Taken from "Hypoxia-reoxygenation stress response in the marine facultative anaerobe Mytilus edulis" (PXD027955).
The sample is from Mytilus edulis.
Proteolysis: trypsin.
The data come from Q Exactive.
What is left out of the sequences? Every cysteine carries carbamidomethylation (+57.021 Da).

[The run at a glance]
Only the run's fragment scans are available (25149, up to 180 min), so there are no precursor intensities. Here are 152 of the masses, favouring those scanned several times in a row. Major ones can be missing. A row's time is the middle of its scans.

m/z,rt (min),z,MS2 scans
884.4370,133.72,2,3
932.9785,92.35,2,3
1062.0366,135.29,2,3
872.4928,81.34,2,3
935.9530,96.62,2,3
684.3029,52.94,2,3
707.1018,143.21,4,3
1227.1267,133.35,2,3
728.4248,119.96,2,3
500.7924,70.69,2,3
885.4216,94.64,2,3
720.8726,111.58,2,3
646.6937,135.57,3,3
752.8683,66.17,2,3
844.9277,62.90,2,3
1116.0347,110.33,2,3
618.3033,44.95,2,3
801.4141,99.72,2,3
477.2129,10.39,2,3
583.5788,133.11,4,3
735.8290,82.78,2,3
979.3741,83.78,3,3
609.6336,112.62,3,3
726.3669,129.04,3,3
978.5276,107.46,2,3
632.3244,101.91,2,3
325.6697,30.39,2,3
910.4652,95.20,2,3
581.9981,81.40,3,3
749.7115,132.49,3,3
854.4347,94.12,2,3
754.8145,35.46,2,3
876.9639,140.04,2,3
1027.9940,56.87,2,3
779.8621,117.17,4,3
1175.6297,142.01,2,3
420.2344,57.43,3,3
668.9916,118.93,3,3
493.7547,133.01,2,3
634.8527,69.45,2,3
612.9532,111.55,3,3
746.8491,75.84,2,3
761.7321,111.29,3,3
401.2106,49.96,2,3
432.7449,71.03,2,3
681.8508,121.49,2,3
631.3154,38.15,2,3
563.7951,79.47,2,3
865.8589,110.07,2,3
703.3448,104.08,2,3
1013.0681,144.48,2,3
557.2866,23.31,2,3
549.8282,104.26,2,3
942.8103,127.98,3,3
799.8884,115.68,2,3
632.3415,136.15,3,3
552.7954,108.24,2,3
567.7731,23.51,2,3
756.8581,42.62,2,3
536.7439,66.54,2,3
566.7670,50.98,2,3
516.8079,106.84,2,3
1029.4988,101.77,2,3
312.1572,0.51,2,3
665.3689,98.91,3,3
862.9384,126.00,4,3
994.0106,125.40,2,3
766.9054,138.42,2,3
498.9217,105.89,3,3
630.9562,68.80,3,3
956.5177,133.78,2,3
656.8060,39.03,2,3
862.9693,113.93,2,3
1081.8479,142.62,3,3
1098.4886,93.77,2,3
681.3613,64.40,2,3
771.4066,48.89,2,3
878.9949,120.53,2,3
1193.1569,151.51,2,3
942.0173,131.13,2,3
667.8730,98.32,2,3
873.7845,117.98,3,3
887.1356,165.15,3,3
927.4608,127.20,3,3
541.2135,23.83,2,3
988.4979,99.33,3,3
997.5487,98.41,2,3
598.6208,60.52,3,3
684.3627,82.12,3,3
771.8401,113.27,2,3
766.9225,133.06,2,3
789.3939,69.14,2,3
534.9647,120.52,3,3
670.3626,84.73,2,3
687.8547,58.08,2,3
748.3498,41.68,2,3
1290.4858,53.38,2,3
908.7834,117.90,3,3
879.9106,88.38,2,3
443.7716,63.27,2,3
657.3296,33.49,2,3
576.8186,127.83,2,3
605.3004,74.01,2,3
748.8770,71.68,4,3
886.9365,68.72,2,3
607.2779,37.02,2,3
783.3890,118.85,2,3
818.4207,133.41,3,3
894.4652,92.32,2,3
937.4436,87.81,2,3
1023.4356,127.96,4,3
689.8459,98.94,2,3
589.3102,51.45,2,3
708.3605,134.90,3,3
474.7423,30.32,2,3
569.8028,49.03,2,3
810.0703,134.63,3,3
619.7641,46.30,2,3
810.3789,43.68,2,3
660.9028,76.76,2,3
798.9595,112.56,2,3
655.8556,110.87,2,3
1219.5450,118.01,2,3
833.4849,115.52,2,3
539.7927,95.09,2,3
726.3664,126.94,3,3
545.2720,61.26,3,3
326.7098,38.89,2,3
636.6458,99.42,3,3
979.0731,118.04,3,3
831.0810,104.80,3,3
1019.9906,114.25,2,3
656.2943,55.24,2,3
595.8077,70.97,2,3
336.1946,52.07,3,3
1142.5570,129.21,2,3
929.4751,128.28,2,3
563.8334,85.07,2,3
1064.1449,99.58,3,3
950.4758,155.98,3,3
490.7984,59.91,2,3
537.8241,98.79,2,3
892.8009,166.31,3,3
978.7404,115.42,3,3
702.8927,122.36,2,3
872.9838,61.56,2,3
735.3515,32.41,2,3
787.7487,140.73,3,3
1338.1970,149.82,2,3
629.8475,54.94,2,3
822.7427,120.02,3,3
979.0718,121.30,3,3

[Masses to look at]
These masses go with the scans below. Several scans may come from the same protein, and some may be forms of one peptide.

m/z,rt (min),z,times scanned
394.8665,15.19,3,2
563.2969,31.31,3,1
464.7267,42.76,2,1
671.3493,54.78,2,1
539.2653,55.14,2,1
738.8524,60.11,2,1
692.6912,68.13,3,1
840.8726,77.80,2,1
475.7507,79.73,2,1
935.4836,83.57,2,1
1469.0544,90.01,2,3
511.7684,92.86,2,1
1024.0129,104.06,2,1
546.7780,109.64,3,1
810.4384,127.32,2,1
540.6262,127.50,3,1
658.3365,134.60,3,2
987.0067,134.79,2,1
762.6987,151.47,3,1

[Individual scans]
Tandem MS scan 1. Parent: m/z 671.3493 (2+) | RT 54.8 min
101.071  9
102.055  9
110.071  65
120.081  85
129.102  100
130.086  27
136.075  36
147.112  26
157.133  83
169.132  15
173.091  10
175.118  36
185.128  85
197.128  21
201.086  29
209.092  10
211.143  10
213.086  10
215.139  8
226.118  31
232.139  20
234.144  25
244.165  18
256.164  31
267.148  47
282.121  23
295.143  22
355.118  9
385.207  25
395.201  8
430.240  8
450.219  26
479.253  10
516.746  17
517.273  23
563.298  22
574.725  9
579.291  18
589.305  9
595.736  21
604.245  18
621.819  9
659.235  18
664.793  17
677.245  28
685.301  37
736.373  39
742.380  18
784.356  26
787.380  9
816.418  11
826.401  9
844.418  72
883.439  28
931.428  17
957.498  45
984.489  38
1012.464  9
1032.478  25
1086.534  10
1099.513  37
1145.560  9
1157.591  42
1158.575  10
Assignments:
m/z 102.055: imm(E)
m/z 110.071: imm(H)
m/z 129.102: y1-H2O
m/z 130.086: y1-NH3
m/z 147.112: y1
m/z 157.133: a2
m/z 185.128: b2
m/z 234.144: y2
m/z 256.164: b3
m/z 282.121: internal-GSH
m/z 385.207: b4
m/z 395.201: internal-LGSH
m/z 450.219: y4
m/z 479.253: y9^2
m/z 563.298: y5
m/z 579.291: y11^2
m/z 826.401: y8-H2O
m/z 844.418: y8
m/z 957.498: y9
m/z 1086.534: y10
Match: ALAELGSHLSESK (highly likely)
Protein: RUN and FYVE domain-containing protein 2,RUN and FYVE domain-containing protein 1 (MEDL_5205, A0A8S3Q1G6)

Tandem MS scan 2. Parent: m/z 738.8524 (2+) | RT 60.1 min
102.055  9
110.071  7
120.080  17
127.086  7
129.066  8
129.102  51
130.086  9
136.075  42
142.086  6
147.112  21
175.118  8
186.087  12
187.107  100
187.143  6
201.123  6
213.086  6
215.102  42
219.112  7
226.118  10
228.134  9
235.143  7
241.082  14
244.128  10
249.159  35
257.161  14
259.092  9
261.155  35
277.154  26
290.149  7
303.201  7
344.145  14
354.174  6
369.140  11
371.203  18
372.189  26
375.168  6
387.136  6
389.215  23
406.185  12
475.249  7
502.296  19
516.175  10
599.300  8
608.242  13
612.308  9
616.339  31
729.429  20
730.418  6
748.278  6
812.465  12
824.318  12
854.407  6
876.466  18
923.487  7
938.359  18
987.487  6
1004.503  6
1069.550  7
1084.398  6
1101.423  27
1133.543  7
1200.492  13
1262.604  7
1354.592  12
Assignments:
m/z 102.055: imm(E)
m/z 129.102: y1-H2O
m/z 130.086: y1-NH3
m/z 147.112: y1
m/z 187.107: a2
m/z 215.102: b2
m/z 228.134: internal-LN
m/z 241.082: internal-EE-H2O
m/z 244.128: y2-NH3
m/z 259.092: internal-EE
m/z 261.155: y2
m/z 344.145: b3
m/z 371.203: y3-H2O
m/z 372.189: y3-NH3
m/z 375.168: internal-M(ox)LN
m/z 389.215: y3
m/z 502.296: y4
m/z 616.339: y5
m/z 729.429: y6
m/z 748.278: b6
m/z 812.465: y7-CH4SO
m/z 876.466: y7
m/z 987.487: y8-NH3
m/z 1004.503: y8
m/z 1133.543: y9
m/z 1262.604: y10
Match: DVEEQM(ox)LNIQNK (almost certain)
Protein: Tubulin beta chain (MEDL_33024, A0A8S3SMX0)

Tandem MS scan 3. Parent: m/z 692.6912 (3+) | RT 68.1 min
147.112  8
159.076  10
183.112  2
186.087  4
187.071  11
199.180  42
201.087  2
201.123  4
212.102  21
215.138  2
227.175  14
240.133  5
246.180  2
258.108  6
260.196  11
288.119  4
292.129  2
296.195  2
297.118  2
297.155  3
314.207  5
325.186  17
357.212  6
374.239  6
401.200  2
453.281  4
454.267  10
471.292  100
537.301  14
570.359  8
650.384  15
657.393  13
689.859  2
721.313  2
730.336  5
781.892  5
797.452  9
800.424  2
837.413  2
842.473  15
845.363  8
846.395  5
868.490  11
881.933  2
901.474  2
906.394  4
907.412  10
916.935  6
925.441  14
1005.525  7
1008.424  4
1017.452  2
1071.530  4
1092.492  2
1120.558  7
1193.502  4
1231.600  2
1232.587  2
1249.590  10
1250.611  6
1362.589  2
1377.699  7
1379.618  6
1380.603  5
Assignments:
m/z 147.112: y1
m/z 159.076: internal-SA
m/z 183.112: internal-LS-H2O
m/z 186.087: internal-GQ
m/z 187.071: internal-EG
m/z 199.180: a2
m/z 201.087: internal-AE
m/z 201.123: internal-LS
m/z 212.102: internal-PN
m/z 227.175: b2
m/z 258.108: internal-AEG
m/z 260.196: y2
m/z 288.119: internal-SAE
m/z 296.195: b3-H2O
m/z 314.207: b3
m/z 325.186: internal-PNL
m/z 357.212: y3-NH3
m/z 374.239: y3
m/z 401.200: internal-LSAE
m/z 453.281: y4-H2O
m/z 454.267: y4-NH3
m/z 471.292: y4
m/z 570.359: y5
m/z 657.393: y6
m/z 781.892: y14^2
m/z 837.413: y15-H2O^2
m/z 842.473: y8
m/z 881.933: y16^2
m/z 916.935: y17-NH3^2
m/z 925.441: y17^2
m/z 1005.525: y9
m/z 1071.530: b10
m/z 1120.558: y10
m/z 1231.600: y11-H2O
m/z 1232.587: y11-NH3
m/z 1377.699: y12
Match: LLSAEGQKEDYGQSVPNLK (almost certain)
Protein: Translation initiation factor eIF2B subunit beta (MEDL_54918, A0A8S3UGC6)

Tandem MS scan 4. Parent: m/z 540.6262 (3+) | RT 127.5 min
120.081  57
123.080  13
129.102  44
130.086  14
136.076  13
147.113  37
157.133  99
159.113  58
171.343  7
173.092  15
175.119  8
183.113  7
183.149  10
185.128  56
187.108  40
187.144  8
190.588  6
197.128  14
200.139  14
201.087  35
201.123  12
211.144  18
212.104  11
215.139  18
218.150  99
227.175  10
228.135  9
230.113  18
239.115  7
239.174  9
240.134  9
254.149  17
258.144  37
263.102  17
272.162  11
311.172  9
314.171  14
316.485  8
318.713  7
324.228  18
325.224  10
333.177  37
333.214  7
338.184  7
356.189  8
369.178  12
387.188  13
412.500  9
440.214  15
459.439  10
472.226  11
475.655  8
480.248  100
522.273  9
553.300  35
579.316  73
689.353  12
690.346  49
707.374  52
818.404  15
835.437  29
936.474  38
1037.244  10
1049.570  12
Assignments:
m/z 120.081: imm(F)
m/z 129.102: y1-H2O
m/z 130.086: y1-NH3
m/z 147.113: y1
m/z 157.133: a2
m/z 159.113: internal-SV-CO
m/z 173.092: internal-AE-CO
m/z 185.128: b2
m/z 187.108: internal-SV
m/z 187.144: internal-LT-CO
m/z 197.128: internal-LT-H2O
m/z 200.139: y2-H2O
m/z 201.087: internal-AE
m/z 201.123: y2-NH3
m/z 212.104: internal-TQ-H2O
m/z 215.139: internal-LT
m/z 218.150: y2
m/z 228.135: internal-QV
m/z 230.113: internal-TQ
m/z 240.134: internal-SVA-H2O
m/z 254.149: b3-H2O
m/z 258.144: internal-SVA
m/z 263.102: internal-FD
m/z 272.162: b3
m/z 314.171: internal-AEL
m/z 333.177: y3
m/z 387.188: internal-SVAE
m/z 480.248: y4
m/z 553.300: b6-H2O
m/z 579.316: y5
m/z 689.353: y6-H2O
m/z 690.346: y6-NH3
m/z 707.374: y6
m/z 818.404: y7-NH3
m/z 835.437: y7
m/z 936.474: y8
m/z 1049.570: y9
Match: ALSVAELTQQVFDAK (almost certain)
Protein: Tubulin beta chain (MEDL_33024, A0A8S3SMX0)

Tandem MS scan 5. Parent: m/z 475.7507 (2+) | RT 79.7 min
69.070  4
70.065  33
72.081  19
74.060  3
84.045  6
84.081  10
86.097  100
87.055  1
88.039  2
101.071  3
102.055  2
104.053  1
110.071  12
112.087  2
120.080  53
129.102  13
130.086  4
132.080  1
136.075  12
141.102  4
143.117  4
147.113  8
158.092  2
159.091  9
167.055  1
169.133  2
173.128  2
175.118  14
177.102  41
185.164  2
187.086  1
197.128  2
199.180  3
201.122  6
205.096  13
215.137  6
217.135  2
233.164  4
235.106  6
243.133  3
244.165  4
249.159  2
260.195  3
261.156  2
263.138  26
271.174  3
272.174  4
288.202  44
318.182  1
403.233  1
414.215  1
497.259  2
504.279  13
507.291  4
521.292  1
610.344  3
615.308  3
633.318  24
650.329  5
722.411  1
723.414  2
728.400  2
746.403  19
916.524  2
Assignments:
m/z 74.060: imm(T)
m/z 84.045: imm(E-H2O)
m/z 86.097: imm(L/I)
m/z 88.039: imm(D)
m/z 102.055: imm(E)
m/z 112.087: imm(R-NH3)
m/z 120.080: imm(F)
m/z 158.092: y1-NH3
m/z 175.118: y1
m/z 177.102: a2
m/z 187.086: b2-H2O
m/z 205.096: b2
m/z 215.137: internal-LE-CO
m/z 243.133: internal-LE
m/z 271.174: y2-NH3
m/z 288.202: y2
m/z 318.182: b3
m/z 403.233: y3
m/z 504.279: y4
m/z 615.308: y5-H2O
m/z 633.318: y5
m/z 728.400: y6-H2O
m/z 746.403: y6
Match: GFLETDLR (almost certain)
Protein: Homoserine O-acetyltransferase,L-serine/homoserine O-acetyltransferase,Serine O-succinyltransferase (MEDL_53399, A0A8S3U6C0)

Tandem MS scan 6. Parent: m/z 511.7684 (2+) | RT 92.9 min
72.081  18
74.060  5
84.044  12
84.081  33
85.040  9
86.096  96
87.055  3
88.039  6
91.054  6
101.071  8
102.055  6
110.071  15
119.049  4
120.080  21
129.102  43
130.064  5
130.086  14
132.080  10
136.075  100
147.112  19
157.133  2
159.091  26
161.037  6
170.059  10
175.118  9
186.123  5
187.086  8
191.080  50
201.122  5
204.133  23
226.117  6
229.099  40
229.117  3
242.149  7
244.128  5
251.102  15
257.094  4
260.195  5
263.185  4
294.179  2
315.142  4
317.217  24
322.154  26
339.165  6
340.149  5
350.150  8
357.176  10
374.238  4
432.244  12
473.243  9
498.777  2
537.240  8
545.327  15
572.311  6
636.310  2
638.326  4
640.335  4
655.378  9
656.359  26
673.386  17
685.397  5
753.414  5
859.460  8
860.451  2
Assignments:
m/z 84.044: imm(Q-NH3)
m/z 84.081: imm(K-NH3)
m/z 86.096: imm(L/I)
m/z 88.039: imm(D)
m/z 101.071: imm(Q)
m/z 129.102: y1-H2O
m/z 130.086: y1-NH3
m/z 136.075: imm(Y)
m/z 147.112: y1
m/z 159.091: imm(W)
m/z 186.123: y2-H2O
m/z 201.122: internal-LD-CO
m/z 204.133: y2
m/z 229.117: internal-LD
m/z 242.149: internal-QL
m/z 315.142: internal-WQ
m/z 317.217: y3
m/z 322.154: a2
m/z 350.150: b2
m/z 357.176: internal-QLD
m/z 432.244: y4
m/z 545.327: y5
m/z 655.378: y6-H2O
m/z 656.359: y6-NH3
m/z 673.386: y6
m/z 859.460: y7
Match: YWQLDLGK (almost certain)
Protein: TMEM222 (MEDL_62405, A0A8S3V7M7)

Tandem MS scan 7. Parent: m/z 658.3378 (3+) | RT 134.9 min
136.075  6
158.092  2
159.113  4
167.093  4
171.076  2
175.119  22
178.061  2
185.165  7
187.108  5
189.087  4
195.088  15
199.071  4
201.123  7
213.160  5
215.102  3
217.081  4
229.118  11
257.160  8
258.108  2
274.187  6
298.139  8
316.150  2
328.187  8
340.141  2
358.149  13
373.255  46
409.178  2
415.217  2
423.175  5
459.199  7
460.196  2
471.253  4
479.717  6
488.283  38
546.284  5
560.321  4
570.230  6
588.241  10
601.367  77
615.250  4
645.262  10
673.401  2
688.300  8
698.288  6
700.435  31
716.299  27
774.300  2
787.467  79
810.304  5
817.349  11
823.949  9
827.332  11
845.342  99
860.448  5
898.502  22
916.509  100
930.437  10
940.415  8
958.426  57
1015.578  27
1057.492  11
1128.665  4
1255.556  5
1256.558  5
Assignments:
m/z 136.075: imm(Y)
m/z 158.092: y1-NH3
m/z 159.113: internal-SV-CO
m/z 167.093: a2
m/z 175.119: y1
m/z 185.165: internal-LV-CO
m/z 187.108: internal-SV
m/z 189.087: internal-ES-CO
m/z 195.088: b2
m/z 199.071: internal-ES-H2O
m/z 201.123: internal-VE-CO
m/z 213.160: internal-LV
m/z 215.102: internal-DV
m/z 217.081: internal-ES
m/z 229.118: internal-VE
m/z 257.160: y2-NH3
m/z 258.108: internal-EGA
m/z 274.187: y2
m/z 298.139: internal-VES-H2O
m/z 316.150: internal-VES
m/z 328.187: internal-VID
m/z 340.141: b3-H2O
m/z 358.149: b3
m/z 373.255: y3
m/z 415.217: internal-VESV
m/z 423.175: b8^2
m/z 459.199: b4
m/z 471.253: y4-NH3
m/z 479.717: b9^2
m/z 488.283: y4
m/z 570.230: b5-H2O
m/z 588.241: b5
m/z 601.367: y5
m/z 645.262: b6
m/z 688.300: a7
m/z 698.288: b7-H2O
m/z 700.435: y6
m/z 716.299: b7
m/z 787.467: y7
m/z 817.349: a8
m/z 827.332: b8-H2O
m/z 845.342: b8
m/z 898.502: y8-H2O
m/z 916.509: y8
m/z 930.437: a9
m/z 940.415: b9-H2O
m/z 958.426: b9
m/z 1015.578: y9
m/z 1057.492: b10
m/z 1128.665: y10
m/z 1255.556: b12-H2O
m/z 1256.558: b12-H2O+i
Match: GHYTEGAELVESVIDVVR (about even); GHYTEGAELVESVLDVVR (about even)
Protein: Tubulin beta chain (MEDL_33024, A0A8S3SMX0)

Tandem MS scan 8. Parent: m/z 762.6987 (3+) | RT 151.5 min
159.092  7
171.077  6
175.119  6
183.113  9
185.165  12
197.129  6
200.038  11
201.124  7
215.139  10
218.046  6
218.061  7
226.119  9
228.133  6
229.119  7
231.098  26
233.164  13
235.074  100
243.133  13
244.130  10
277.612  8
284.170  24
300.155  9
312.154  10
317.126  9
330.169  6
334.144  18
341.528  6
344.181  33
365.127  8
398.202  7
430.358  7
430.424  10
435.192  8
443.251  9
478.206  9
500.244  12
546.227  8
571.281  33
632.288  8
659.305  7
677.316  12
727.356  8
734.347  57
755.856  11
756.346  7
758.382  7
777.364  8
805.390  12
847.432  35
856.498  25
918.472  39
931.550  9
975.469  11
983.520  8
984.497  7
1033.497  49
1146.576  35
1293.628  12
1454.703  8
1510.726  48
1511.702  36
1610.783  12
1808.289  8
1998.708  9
Assignments:
m/z 171.077: b2-CH4SO
m/z 183.113: internal-VT-H2O
m/z 201.124: internal-VT
m/z 215.139: internal-EL-CO
m/z 218.061: internal-GC
m/z 229.119: internal-LD
m/z 231.098: internal-TE
m/z 235.074: b2
m/z 243.133: internal-EL
m/z 244.130: internal-DK
m/z 284.170: y2
m/z 300.155: internal-LDA
m/z 312.154: internal-VTE-H2O
m/z 317.126: internal-VGC
m/z 330.169: internal-VTE
m/z 334.144: b3
m/z 344.181: internal-TEL
m/z 365.127: internal-GCF
m/z 435.192: b4
m/z 443.251: internal-VTEL
m/z 500.244: y4
m/z 546.227: b5-H2O
m/z 571.281: y5
m/z 659.305: b6-H2O
m/z 677.316: b6
m/z 727.356: y12^2
m/z 734.347: y6
m/z 755.856: y13^2
m/z 758.382: b7-H2O
m/z 805.390: y14^2
m/z 847.432: y7
m/z 918.472: y8
m/z 1033.497: y9
m/z 1146.576: y10
m/z 1293.628: y11
m/z 1510.726: y13
Match: SM(ox)VTELVGCFLDALYATDKH (almost certain)
Protein: sphinganine-1-phosphate aldolase (MEDL_7266, A0A8S3QE47)

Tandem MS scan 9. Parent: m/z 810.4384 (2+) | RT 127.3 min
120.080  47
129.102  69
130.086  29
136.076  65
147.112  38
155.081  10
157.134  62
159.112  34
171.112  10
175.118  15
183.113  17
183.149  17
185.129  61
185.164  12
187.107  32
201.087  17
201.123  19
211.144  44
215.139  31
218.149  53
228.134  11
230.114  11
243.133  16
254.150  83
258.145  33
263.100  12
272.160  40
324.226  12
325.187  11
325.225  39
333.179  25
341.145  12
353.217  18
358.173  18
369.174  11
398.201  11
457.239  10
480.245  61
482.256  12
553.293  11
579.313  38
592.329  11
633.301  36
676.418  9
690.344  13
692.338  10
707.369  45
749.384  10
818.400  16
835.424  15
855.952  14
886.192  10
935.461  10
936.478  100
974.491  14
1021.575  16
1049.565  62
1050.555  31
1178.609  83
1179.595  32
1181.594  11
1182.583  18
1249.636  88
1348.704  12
Same neutral mass as scan 4, at another charge and at about the same time. The peaks in common include that scan's y2, y3, y4, y5, y6, y7, y8 and y9.
Assignments:
m/z 120.080: imm(F)
m/z 129.102: y1-H2O
m/z 130.086: y1-NH3
m/z 147.112: y1
m/z 157.134: a2
m/z 159.112: internal-SV-CO
m/z 171.112: internal-VA
m/z 185.129: b2
m/z 187.107: internal-SV
m/z 201.087: internal-AE
m/z 201.123: y2-NH3
m/z 215.139: internal-LT
m/z 218.149: y2
m/z 228.134: internal-QV
m/z 230.114: internal-TQ
m/z 243.133: internal-EL
m/z 254.150: b3-H2O
m/z 258.145: internal-SVA
m/z 263.100: internal-FD
m/z 272.160: b3
m/z 333.179: y3
m/z 353.217: b4-H2O
m/z 358.173: internal-TQQ
m/z 457.239: internal-TQQV
m/z 480.245: y4
m/z 553.293: b6-H2O
m/z 579.313: y5
m/z 690.344: y6-NH3
m/z 707.369: y6
m/z 818.400: y7-NH3
m/z 835.424: y7
m/z 936.478: y8
m/z 1049.565: y9
m/z 1178.609: y10
m/z 1249.636: y11
m/z 1348.704: y12
Match: ALSVAELTQQVFDAK (almost certain)
Protein: Tubulin beta chain (MEDL_33024, A0A8S3SMX0)

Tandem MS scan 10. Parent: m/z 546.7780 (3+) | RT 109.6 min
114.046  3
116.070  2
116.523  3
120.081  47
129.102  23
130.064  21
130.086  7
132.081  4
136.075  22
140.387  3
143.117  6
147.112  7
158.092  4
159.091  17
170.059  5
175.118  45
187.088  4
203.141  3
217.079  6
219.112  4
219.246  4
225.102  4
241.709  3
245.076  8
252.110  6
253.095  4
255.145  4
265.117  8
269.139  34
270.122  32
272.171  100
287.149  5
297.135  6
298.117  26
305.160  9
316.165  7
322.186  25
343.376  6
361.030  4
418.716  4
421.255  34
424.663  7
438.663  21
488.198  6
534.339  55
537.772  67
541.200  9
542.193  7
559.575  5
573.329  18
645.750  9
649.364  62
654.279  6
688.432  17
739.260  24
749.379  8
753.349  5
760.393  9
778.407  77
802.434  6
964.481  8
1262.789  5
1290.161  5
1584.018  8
Assignments: none
Match: no reliable match

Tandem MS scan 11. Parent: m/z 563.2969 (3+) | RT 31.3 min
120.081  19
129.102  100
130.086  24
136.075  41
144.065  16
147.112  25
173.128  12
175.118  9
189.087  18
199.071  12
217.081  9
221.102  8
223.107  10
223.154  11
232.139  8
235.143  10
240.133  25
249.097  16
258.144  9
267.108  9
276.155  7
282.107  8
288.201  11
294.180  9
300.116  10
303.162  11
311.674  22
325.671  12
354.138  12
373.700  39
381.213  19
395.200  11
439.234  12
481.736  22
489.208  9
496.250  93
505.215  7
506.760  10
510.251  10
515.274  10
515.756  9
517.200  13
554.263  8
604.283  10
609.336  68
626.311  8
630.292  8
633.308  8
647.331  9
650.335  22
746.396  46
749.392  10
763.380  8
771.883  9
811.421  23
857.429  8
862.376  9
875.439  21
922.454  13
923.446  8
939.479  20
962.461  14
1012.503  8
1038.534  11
Assignments:
m/z 120.081: b2-H2O^2
m/z 129.102: y1-H2O
m/z 130.086: y1-NH3
m/z 147.112: y1
m/z 240.133: b2-NH3
m/z 294.180: y2
m/z 325.671: b5^2
m/z 381.213: y3
m/z 439.234: b7^2
m/z 496.250: b4-NH3
m/z 510.251: y4
m/z 633.308: b5-NH3
m/z 650.335: b5
m/z 749.392: b6
m/z 771.883: y13-NH3^2
m/z 811.421: y7
m/z 922.454: y8-NH3
m/z 939.479: y8
m/z 1038.534: y9
Match: KQQQHVQSTLESFK (almost certain)
Protein: SH3 domain-binding glutamic acid-rich protein (MEDL_37818, A0A8S3SSU4)

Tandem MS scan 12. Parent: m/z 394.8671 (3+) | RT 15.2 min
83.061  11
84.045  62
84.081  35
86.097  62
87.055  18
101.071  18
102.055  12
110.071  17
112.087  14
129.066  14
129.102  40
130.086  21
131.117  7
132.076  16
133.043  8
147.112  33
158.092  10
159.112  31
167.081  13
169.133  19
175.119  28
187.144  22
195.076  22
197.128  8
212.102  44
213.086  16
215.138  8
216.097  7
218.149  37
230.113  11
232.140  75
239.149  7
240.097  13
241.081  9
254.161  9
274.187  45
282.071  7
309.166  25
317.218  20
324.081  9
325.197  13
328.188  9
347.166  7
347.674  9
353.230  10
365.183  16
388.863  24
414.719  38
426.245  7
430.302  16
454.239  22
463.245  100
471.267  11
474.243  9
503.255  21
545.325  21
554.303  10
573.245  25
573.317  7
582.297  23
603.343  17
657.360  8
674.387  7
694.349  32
Assignments:
m/z 84.045: imm(E-H2O)
m/z 101.071: a1
m/z 102.055: imm(E)
m/z 112.087: imm(R-NH3)
m/z 158.092: y1-NH3
m/z 175.119: y1
m/z 230.113: a2
m/z 232.140: y2
m/z 240.097: b2-H2O
m/z 241.081: b2-NH3
m/z 309.166: y8^3
m/z 347.166: y3
m/z 353.230: internal-PVR
m/z 365.183: y6^2
m/z 388.863: precursor-H2O^3
m/z 414.719: y7^2
m/z 454.239: y8-H2O^2
m/z 463.245: y8^2
m/z 694.349: internal-PVRPED
Match: QEPVRPEDGR (almost certain)
Protein: RHOA (MEDL_52839, A0A8S3U317)

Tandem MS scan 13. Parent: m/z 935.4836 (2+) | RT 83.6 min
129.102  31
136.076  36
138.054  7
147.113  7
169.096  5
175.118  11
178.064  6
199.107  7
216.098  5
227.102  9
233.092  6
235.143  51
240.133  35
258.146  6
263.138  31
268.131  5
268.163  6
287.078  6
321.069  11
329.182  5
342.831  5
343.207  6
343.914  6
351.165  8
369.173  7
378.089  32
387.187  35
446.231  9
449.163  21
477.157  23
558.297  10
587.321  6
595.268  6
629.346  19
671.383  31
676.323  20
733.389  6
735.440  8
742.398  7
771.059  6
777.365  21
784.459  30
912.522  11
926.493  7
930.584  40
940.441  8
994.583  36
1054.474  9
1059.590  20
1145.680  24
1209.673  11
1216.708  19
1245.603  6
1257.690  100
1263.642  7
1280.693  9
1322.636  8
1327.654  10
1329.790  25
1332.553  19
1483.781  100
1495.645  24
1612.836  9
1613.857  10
Assignments:
m/z 169.096: internal-PA
m/z 175.118: y1
m/z 199.107: internal-PT
m/z 216.098: internal-TN
m/z 227.102: internal-EP
m/z 240.133: b2-H2O
m/z 258.146: b2
m/z 329.182: internal-LTN
m/z 343.207: y3
m/z 369.173: b3-H2O
m/z 387.187: b3
m/z 558.297: y5
m/z 587.321: internal-PTFQI
m/z 595.268: b5-H2O
m/z 629.346: y11^2
m/z 671.383: y6
m/z 733.389: y13-H2O^2
m/z 742.398: y13^2
m/z 784.459: y7
m/z 912.522: y8
m/z 926.493: precursor-H2O^2
m/z 940.441: b8-H2O
m/z 1059.590: y9
m/z 1257.690: y11
m/z 1483.781: y13
m/z 1612.836: y14
Match: EKEPEPTFQILTNPAR (highly likely)
Protein: PSMD1 (MEDL_53867, A0A8S3U7V1)

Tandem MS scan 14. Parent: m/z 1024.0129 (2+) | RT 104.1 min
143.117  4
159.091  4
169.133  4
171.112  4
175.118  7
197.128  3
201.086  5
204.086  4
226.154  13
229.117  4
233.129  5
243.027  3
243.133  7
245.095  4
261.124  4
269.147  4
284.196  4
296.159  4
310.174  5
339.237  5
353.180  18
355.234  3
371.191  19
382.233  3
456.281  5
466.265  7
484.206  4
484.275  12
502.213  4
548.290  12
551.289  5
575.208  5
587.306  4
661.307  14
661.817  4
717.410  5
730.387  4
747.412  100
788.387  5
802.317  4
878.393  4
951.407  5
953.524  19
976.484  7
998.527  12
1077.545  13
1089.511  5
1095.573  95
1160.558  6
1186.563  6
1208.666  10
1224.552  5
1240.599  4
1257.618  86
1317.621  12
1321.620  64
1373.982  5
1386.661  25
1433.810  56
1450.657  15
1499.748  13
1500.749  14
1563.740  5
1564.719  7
Assignments:
m/z 175.118: y1
m/z 201.086: b2
m/z 284.196: internal-IGL
m/z 296.159: b3-H2O
m/z 353.180: b4-H2O
m/z 355.234: internal-AIGL
m/z 371.191: b4
m/z 456.281: a5
m/z 466.265: b5-H2O
m/z 484.275: b5
m/z 551.289: y4
m/z 575.208: internal-PM(ox)TND
m/z 661.307: y11^2
m/z 730.387: y6-NH3
m/z 747.412: y6
m/z 976.484: y8
m/z 1160.558: y10-CH4SO
m/z 1224.552: y10
m/z 1257.618: y11-CH4SO
m/z 1321.620: y11
m/z 1386.661: y12-CH4SO
m/z 1450.657: y12
m/z 1499.748: y13-CH4SO
m/z 1500.749: y13-CH4SO+i
m/z 1563.740: y13
Match: EAIGLLEPM(ox)TNDPVNYVR (almost certain)
Protein: PSMD1 (MEDL_53867, A0A8S3U7V1)
Likely interfering peptide: GTIDDIPKLPPLPGTETQR/2 at m/z 1024.56, with b5 502.213, y7 788.387, b9 953.524, y9 998.527, y10 1095.573, y11 1208.666, y13 1433.810

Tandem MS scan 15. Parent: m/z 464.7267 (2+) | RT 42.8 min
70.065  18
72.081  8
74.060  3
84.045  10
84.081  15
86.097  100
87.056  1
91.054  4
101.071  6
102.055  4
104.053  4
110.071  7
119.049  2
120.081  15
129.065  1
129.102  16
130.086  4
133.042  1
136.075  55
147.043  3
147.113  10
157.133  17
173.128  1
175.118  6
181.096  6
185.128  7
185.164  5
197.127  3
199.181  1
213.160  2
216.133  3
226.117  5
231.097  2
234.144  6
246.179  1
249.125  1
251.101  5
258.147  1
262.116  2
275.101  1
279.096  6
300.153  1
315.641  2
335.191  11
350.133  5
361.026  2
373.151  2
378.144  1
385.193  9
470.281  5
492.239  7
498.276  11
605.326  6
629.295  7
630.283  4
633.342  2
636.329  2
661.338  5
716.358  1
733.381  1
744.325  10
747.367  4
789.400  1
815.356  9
Assignments:
m/z 74.060: imm(T)
m/z 84.081: imm(K-NH3)
m/z 86.097: imm(L/I)
m/z 104.053: imm(M)
m/z 129.102: y1-H2O
m/z 130.086: y1-NH3
m/z 136.075: imm(Y)
m/z 147.113: y1
m/z 157.133: a2
m/z 185.128: b2
m/z 216.133: y2-H2O
m/z 234.144: y2
m/z 251.101: internal-DY-CO
m/z 279.096: internal-DY
m/z 300.153: b3
m/z 335.191: y3
m/z 350.133: internal-ADY
m/z 629.295: y5
m/z 744.325: y6
m/z 815.356: y7
Match: LADYMTSK (almost certain)
Protein: sphinganine-1-phosphate aldolase (MEDL_7266, A0A8S3QE47)

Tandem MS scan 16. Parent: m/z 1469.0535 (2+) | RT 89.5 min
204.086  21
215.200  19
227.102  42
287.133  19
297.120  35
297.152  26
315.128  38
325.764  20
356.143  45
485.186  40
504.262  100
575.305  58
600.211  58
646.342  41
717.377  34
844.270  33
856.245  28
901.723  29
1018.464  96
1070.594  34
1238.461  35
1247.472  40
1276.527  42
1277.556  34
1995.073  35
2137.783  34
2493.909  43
Assignments: none
Match: none found

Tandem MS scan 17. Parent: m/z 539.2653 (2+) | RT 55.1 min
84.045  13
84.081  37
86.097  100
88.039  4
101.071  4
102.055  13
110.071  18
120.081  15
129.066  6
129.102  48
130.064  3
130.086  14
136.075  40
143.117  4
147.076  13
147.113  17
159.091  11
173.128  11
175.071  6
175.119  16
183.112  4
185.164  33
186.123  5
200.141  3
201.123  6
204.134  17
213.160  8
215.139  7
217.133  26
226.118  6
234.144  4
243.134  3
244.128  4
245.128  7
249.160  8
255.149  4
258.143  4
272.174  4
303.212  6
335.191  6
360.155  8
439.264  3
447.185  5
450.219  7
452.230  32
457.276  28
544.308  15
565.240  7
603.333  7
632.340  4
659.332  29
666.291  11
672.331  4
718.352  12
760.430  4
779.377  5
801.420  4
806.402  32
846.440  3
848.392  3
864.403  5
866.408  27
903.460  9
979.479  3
Assignments:
m/z 84.081: imm(K-NH3)
m/z 88.039: imm(D)
m/z 120.081: imm(F)
m/z 129.102: y1-H2O
m/z 130.086: y1-NH3
m/z 147.076: a2
m/z 147.113: y1
m/z 175.071: b2
m/z 186.123: y2-H2O
m/z 204.134: y2
m/z 244.128: a3
m/z 360.155: internal-PFD
m/z 447.185: internal-SPFD
m/z 452.230: y9^2
m/z 457.276: y5
m/z 544.308: y6
m/z 659.332: y7
m/z 806.402: y8
m/z 903.460: y9
Match: SSPFDSPGVGK (almost certain)
Protein: E3 ubiquitin-protein ligase CBL (MEDL_9530, A0A8S3QJ78)
Likely interfering peptide: VISLTDDTSK/2 at m/z 539.78, with b2 213.160, y2 234.144, y3 335.191, y4 450.219, y6 666.291, y7 779.377, y8 866.408

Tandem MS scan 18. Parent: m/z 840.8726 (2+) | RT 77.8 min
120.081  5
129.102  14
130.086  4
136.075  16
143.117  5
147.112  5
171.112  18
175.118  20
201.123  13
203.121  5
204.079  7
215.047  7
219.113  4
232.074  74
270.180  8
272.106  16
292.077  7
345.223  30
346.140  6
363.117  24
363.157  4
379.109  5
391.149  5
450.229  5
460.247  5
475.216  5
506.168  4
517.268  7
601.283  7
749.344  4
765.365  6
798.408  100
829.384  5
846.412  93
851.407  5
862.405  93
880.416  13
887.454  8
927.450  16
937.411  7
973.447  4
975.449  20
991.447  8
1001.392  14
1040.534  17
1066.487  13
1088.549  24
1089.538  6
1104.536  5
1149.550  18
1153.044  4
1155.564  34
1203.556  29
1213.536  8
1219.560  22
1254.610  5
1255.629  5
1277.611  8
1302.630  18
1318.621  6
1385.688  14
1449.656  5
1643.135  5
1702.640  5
Assignments:
m/z 175.118: y1
m/z 204.079: a2
m/z 232.074: b2
m/z 345.223: y3
m/z 346.140: internal-MVD
m/z 363.117: b3
m/z 391.149: internal-CMV
m/z 460.247: y4
m/z 506.168: internal-CMVD
m/z 601.283: y11-H2O^2
m/z 765.365: y7
m/z 798.408: y8-CH4SO
m/z 862.405: y8
m/z 927.450: y9-CH4SO
m/z 973.447: y9-H2O
m/z 991.447: y9
m/z 1040.534: y10-CH4SO
m/z 1104.536: y10
m/z 1155.564: y11-CH4SO
m/z 1219.560: y11
m/z 1318.621: y12
m/z 1449.656: y13
Match: ACMVDLEPGTM(ox)DAVR (more likely than not); ACM(ox)VDLEPGTMDAVR (less likely)
Protein: Tubulin beta chain (MEDL_33024, A0A8S3SMX0)

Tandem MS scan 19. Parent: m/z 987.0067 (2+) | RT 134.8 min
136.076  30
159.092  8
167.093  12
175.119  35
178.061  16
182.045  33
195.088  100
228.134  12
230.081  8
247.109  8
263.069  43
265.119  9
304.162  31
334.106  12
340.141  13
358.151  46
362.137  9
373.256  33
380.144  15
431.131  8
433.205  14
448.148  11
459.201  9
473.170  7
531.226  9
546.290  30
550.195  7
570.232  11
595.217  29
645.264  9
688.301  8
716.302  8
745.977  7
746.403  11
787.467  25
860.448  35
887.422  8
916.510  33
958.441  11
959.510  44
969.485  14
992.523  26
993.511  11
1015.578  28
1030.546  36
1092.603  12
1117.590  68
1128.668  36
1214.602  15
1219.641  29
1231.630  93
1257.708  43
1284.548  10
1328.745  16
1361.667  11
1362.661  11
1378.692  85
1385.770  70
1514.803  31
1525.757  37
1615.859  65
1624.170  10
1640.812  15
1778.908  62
Assignments:
m/z 136.076: imm(Y)
m/z 167.093: a2
m/z 175.119: y1
m/z 195.088: b2
m/z 247.109: internal-YT-H2O
m/z 265.119: internal-YT
m/z 340.141: b3-H2O
m/z 358.151: b3
m/z 373.256: y3
m/z 459.201: b4
m/z 570.232: b5-H2O
m/z 645.264: b6
m/z 688.301: a7
m/z 716.302: b7
m/z 787.467: y7
m/z 916.510: y8
m/z 1015.578: y9
m/z 1128.668: y10
m/z 1257.708: y11
m/z 1328.745: y12
m/z 1385.770: y13
m/z 1514.803: y14
m/z 1615.859: y15
m/z 1778.908: y16
Match: GHYTEGAELVESVIDVVR (about even); GHYTEGAELVESVLDVVR (about even)
Protein: Tubulin beta chain (MEDL_33024, A0A8S3SMX0)

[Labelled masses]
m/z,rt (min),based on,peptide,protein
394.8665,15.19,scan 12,QEPVRPEDGR,RHOA (A0A8S3U317)
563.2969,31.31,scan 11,KQQQHVQSTLESFK,SH3 domain-binding glutamic acid-rich protein (A0A8S3SSU4)
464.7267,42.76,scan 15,LADYMTSK,sphinganine-1-phosphate aldolase (A0A8S3QE47)
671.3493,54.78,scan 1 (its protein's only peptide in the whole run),ALAELGSHLSESK,"RUN and FYVE domain-containing protein 2,RUN and FYVE domain-containing protein 1 (A0A8S3Q1G6) (rests on one peptide)"
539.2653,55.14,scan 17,SSPFDSPGVGK,E3 ubiquitin-protein ligase CBL (A0A8S3QJ78)
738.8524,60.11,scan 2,DVEEQM(ox)LNIQNK,Tubulin beta chain (A0A8S3SMX0)
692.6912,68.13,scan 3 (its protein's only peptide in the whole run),LLSAEGQKEDYGQSVPNLK,Translation initiation factor eIF2B subunit beta (A0A8S3UGC6) (rests on one peptide)
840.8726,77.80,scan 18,ACMVDLEPGTM(ox)DAVR (site uncertain),Tubulin beta chain (A0A8S3SMX0)
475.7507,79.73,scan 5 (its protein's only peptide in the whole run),GFLETDLR,"Homoserine O-acetyltransferase,L-serine/homoserine O-acetyltransferase,Serine O-succinyltransferase (A0A8S3U6C0) (rests on one peptide)"
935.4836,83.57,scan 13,EKEPEPTFQILTNPAR,PSMD1 (A0A8S3U7V1)
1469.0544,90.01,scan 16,unassigned,-
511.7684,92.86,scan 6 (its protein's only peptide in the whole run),YWQLDLGK,TMEM222 (A0A8S3V7M7) (rests on one peptide)
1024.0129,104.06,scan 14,EAIGLLEPM(ox)TNDPVNYVR,PSMD1 (A0A8S3U7V1)
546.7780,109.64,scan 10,unassigned,-
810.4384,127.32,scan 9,ALSVAELTQQVFDAK,Tubulin beta chain (A0A8S3SMX0)
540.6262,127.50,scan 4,ALSVAELTQQVFDAK,Tubulin beta chain (A0A8S3SMX0)
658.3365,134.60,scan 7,GHYTEGAELVESVIDVVR (I or L uncertain),Tubulin beta chain (A0A8S3SMX0)
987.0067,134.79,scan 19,GHYTEGAELVESVIDVVR (I or L uncertain),Tubulin beta chain (A0A8S3SMX0)
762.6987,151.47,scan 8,SM(ox)VTELVGCFLDALYATDKH,sphinganine-1-phosphate aldolase (A0A8S3QE47)

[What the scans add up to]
- Scans 2, 4, 7, 9, 18 and 19: 4 peptides of Tubulin beta chain (MEDL_33024, A0A8S3SMX0). These scans cover residues 63-77, 104-121, 283-297 and 325-336 of its 451 residues.
- Scans 8 and 15: 2 peptides of sphinganine-1-phosphate aldolase (MEDL_7266, A0A8S3QE47). These scans cover residues 453-460 and 526-545 of its 545 residues.
- Scans 13 and 14: 2 peptides of PSMD1 (MEDL_53867, A0A8S3U7V1). These scans cover residues 61-78 and 288-303 of its 372 residues.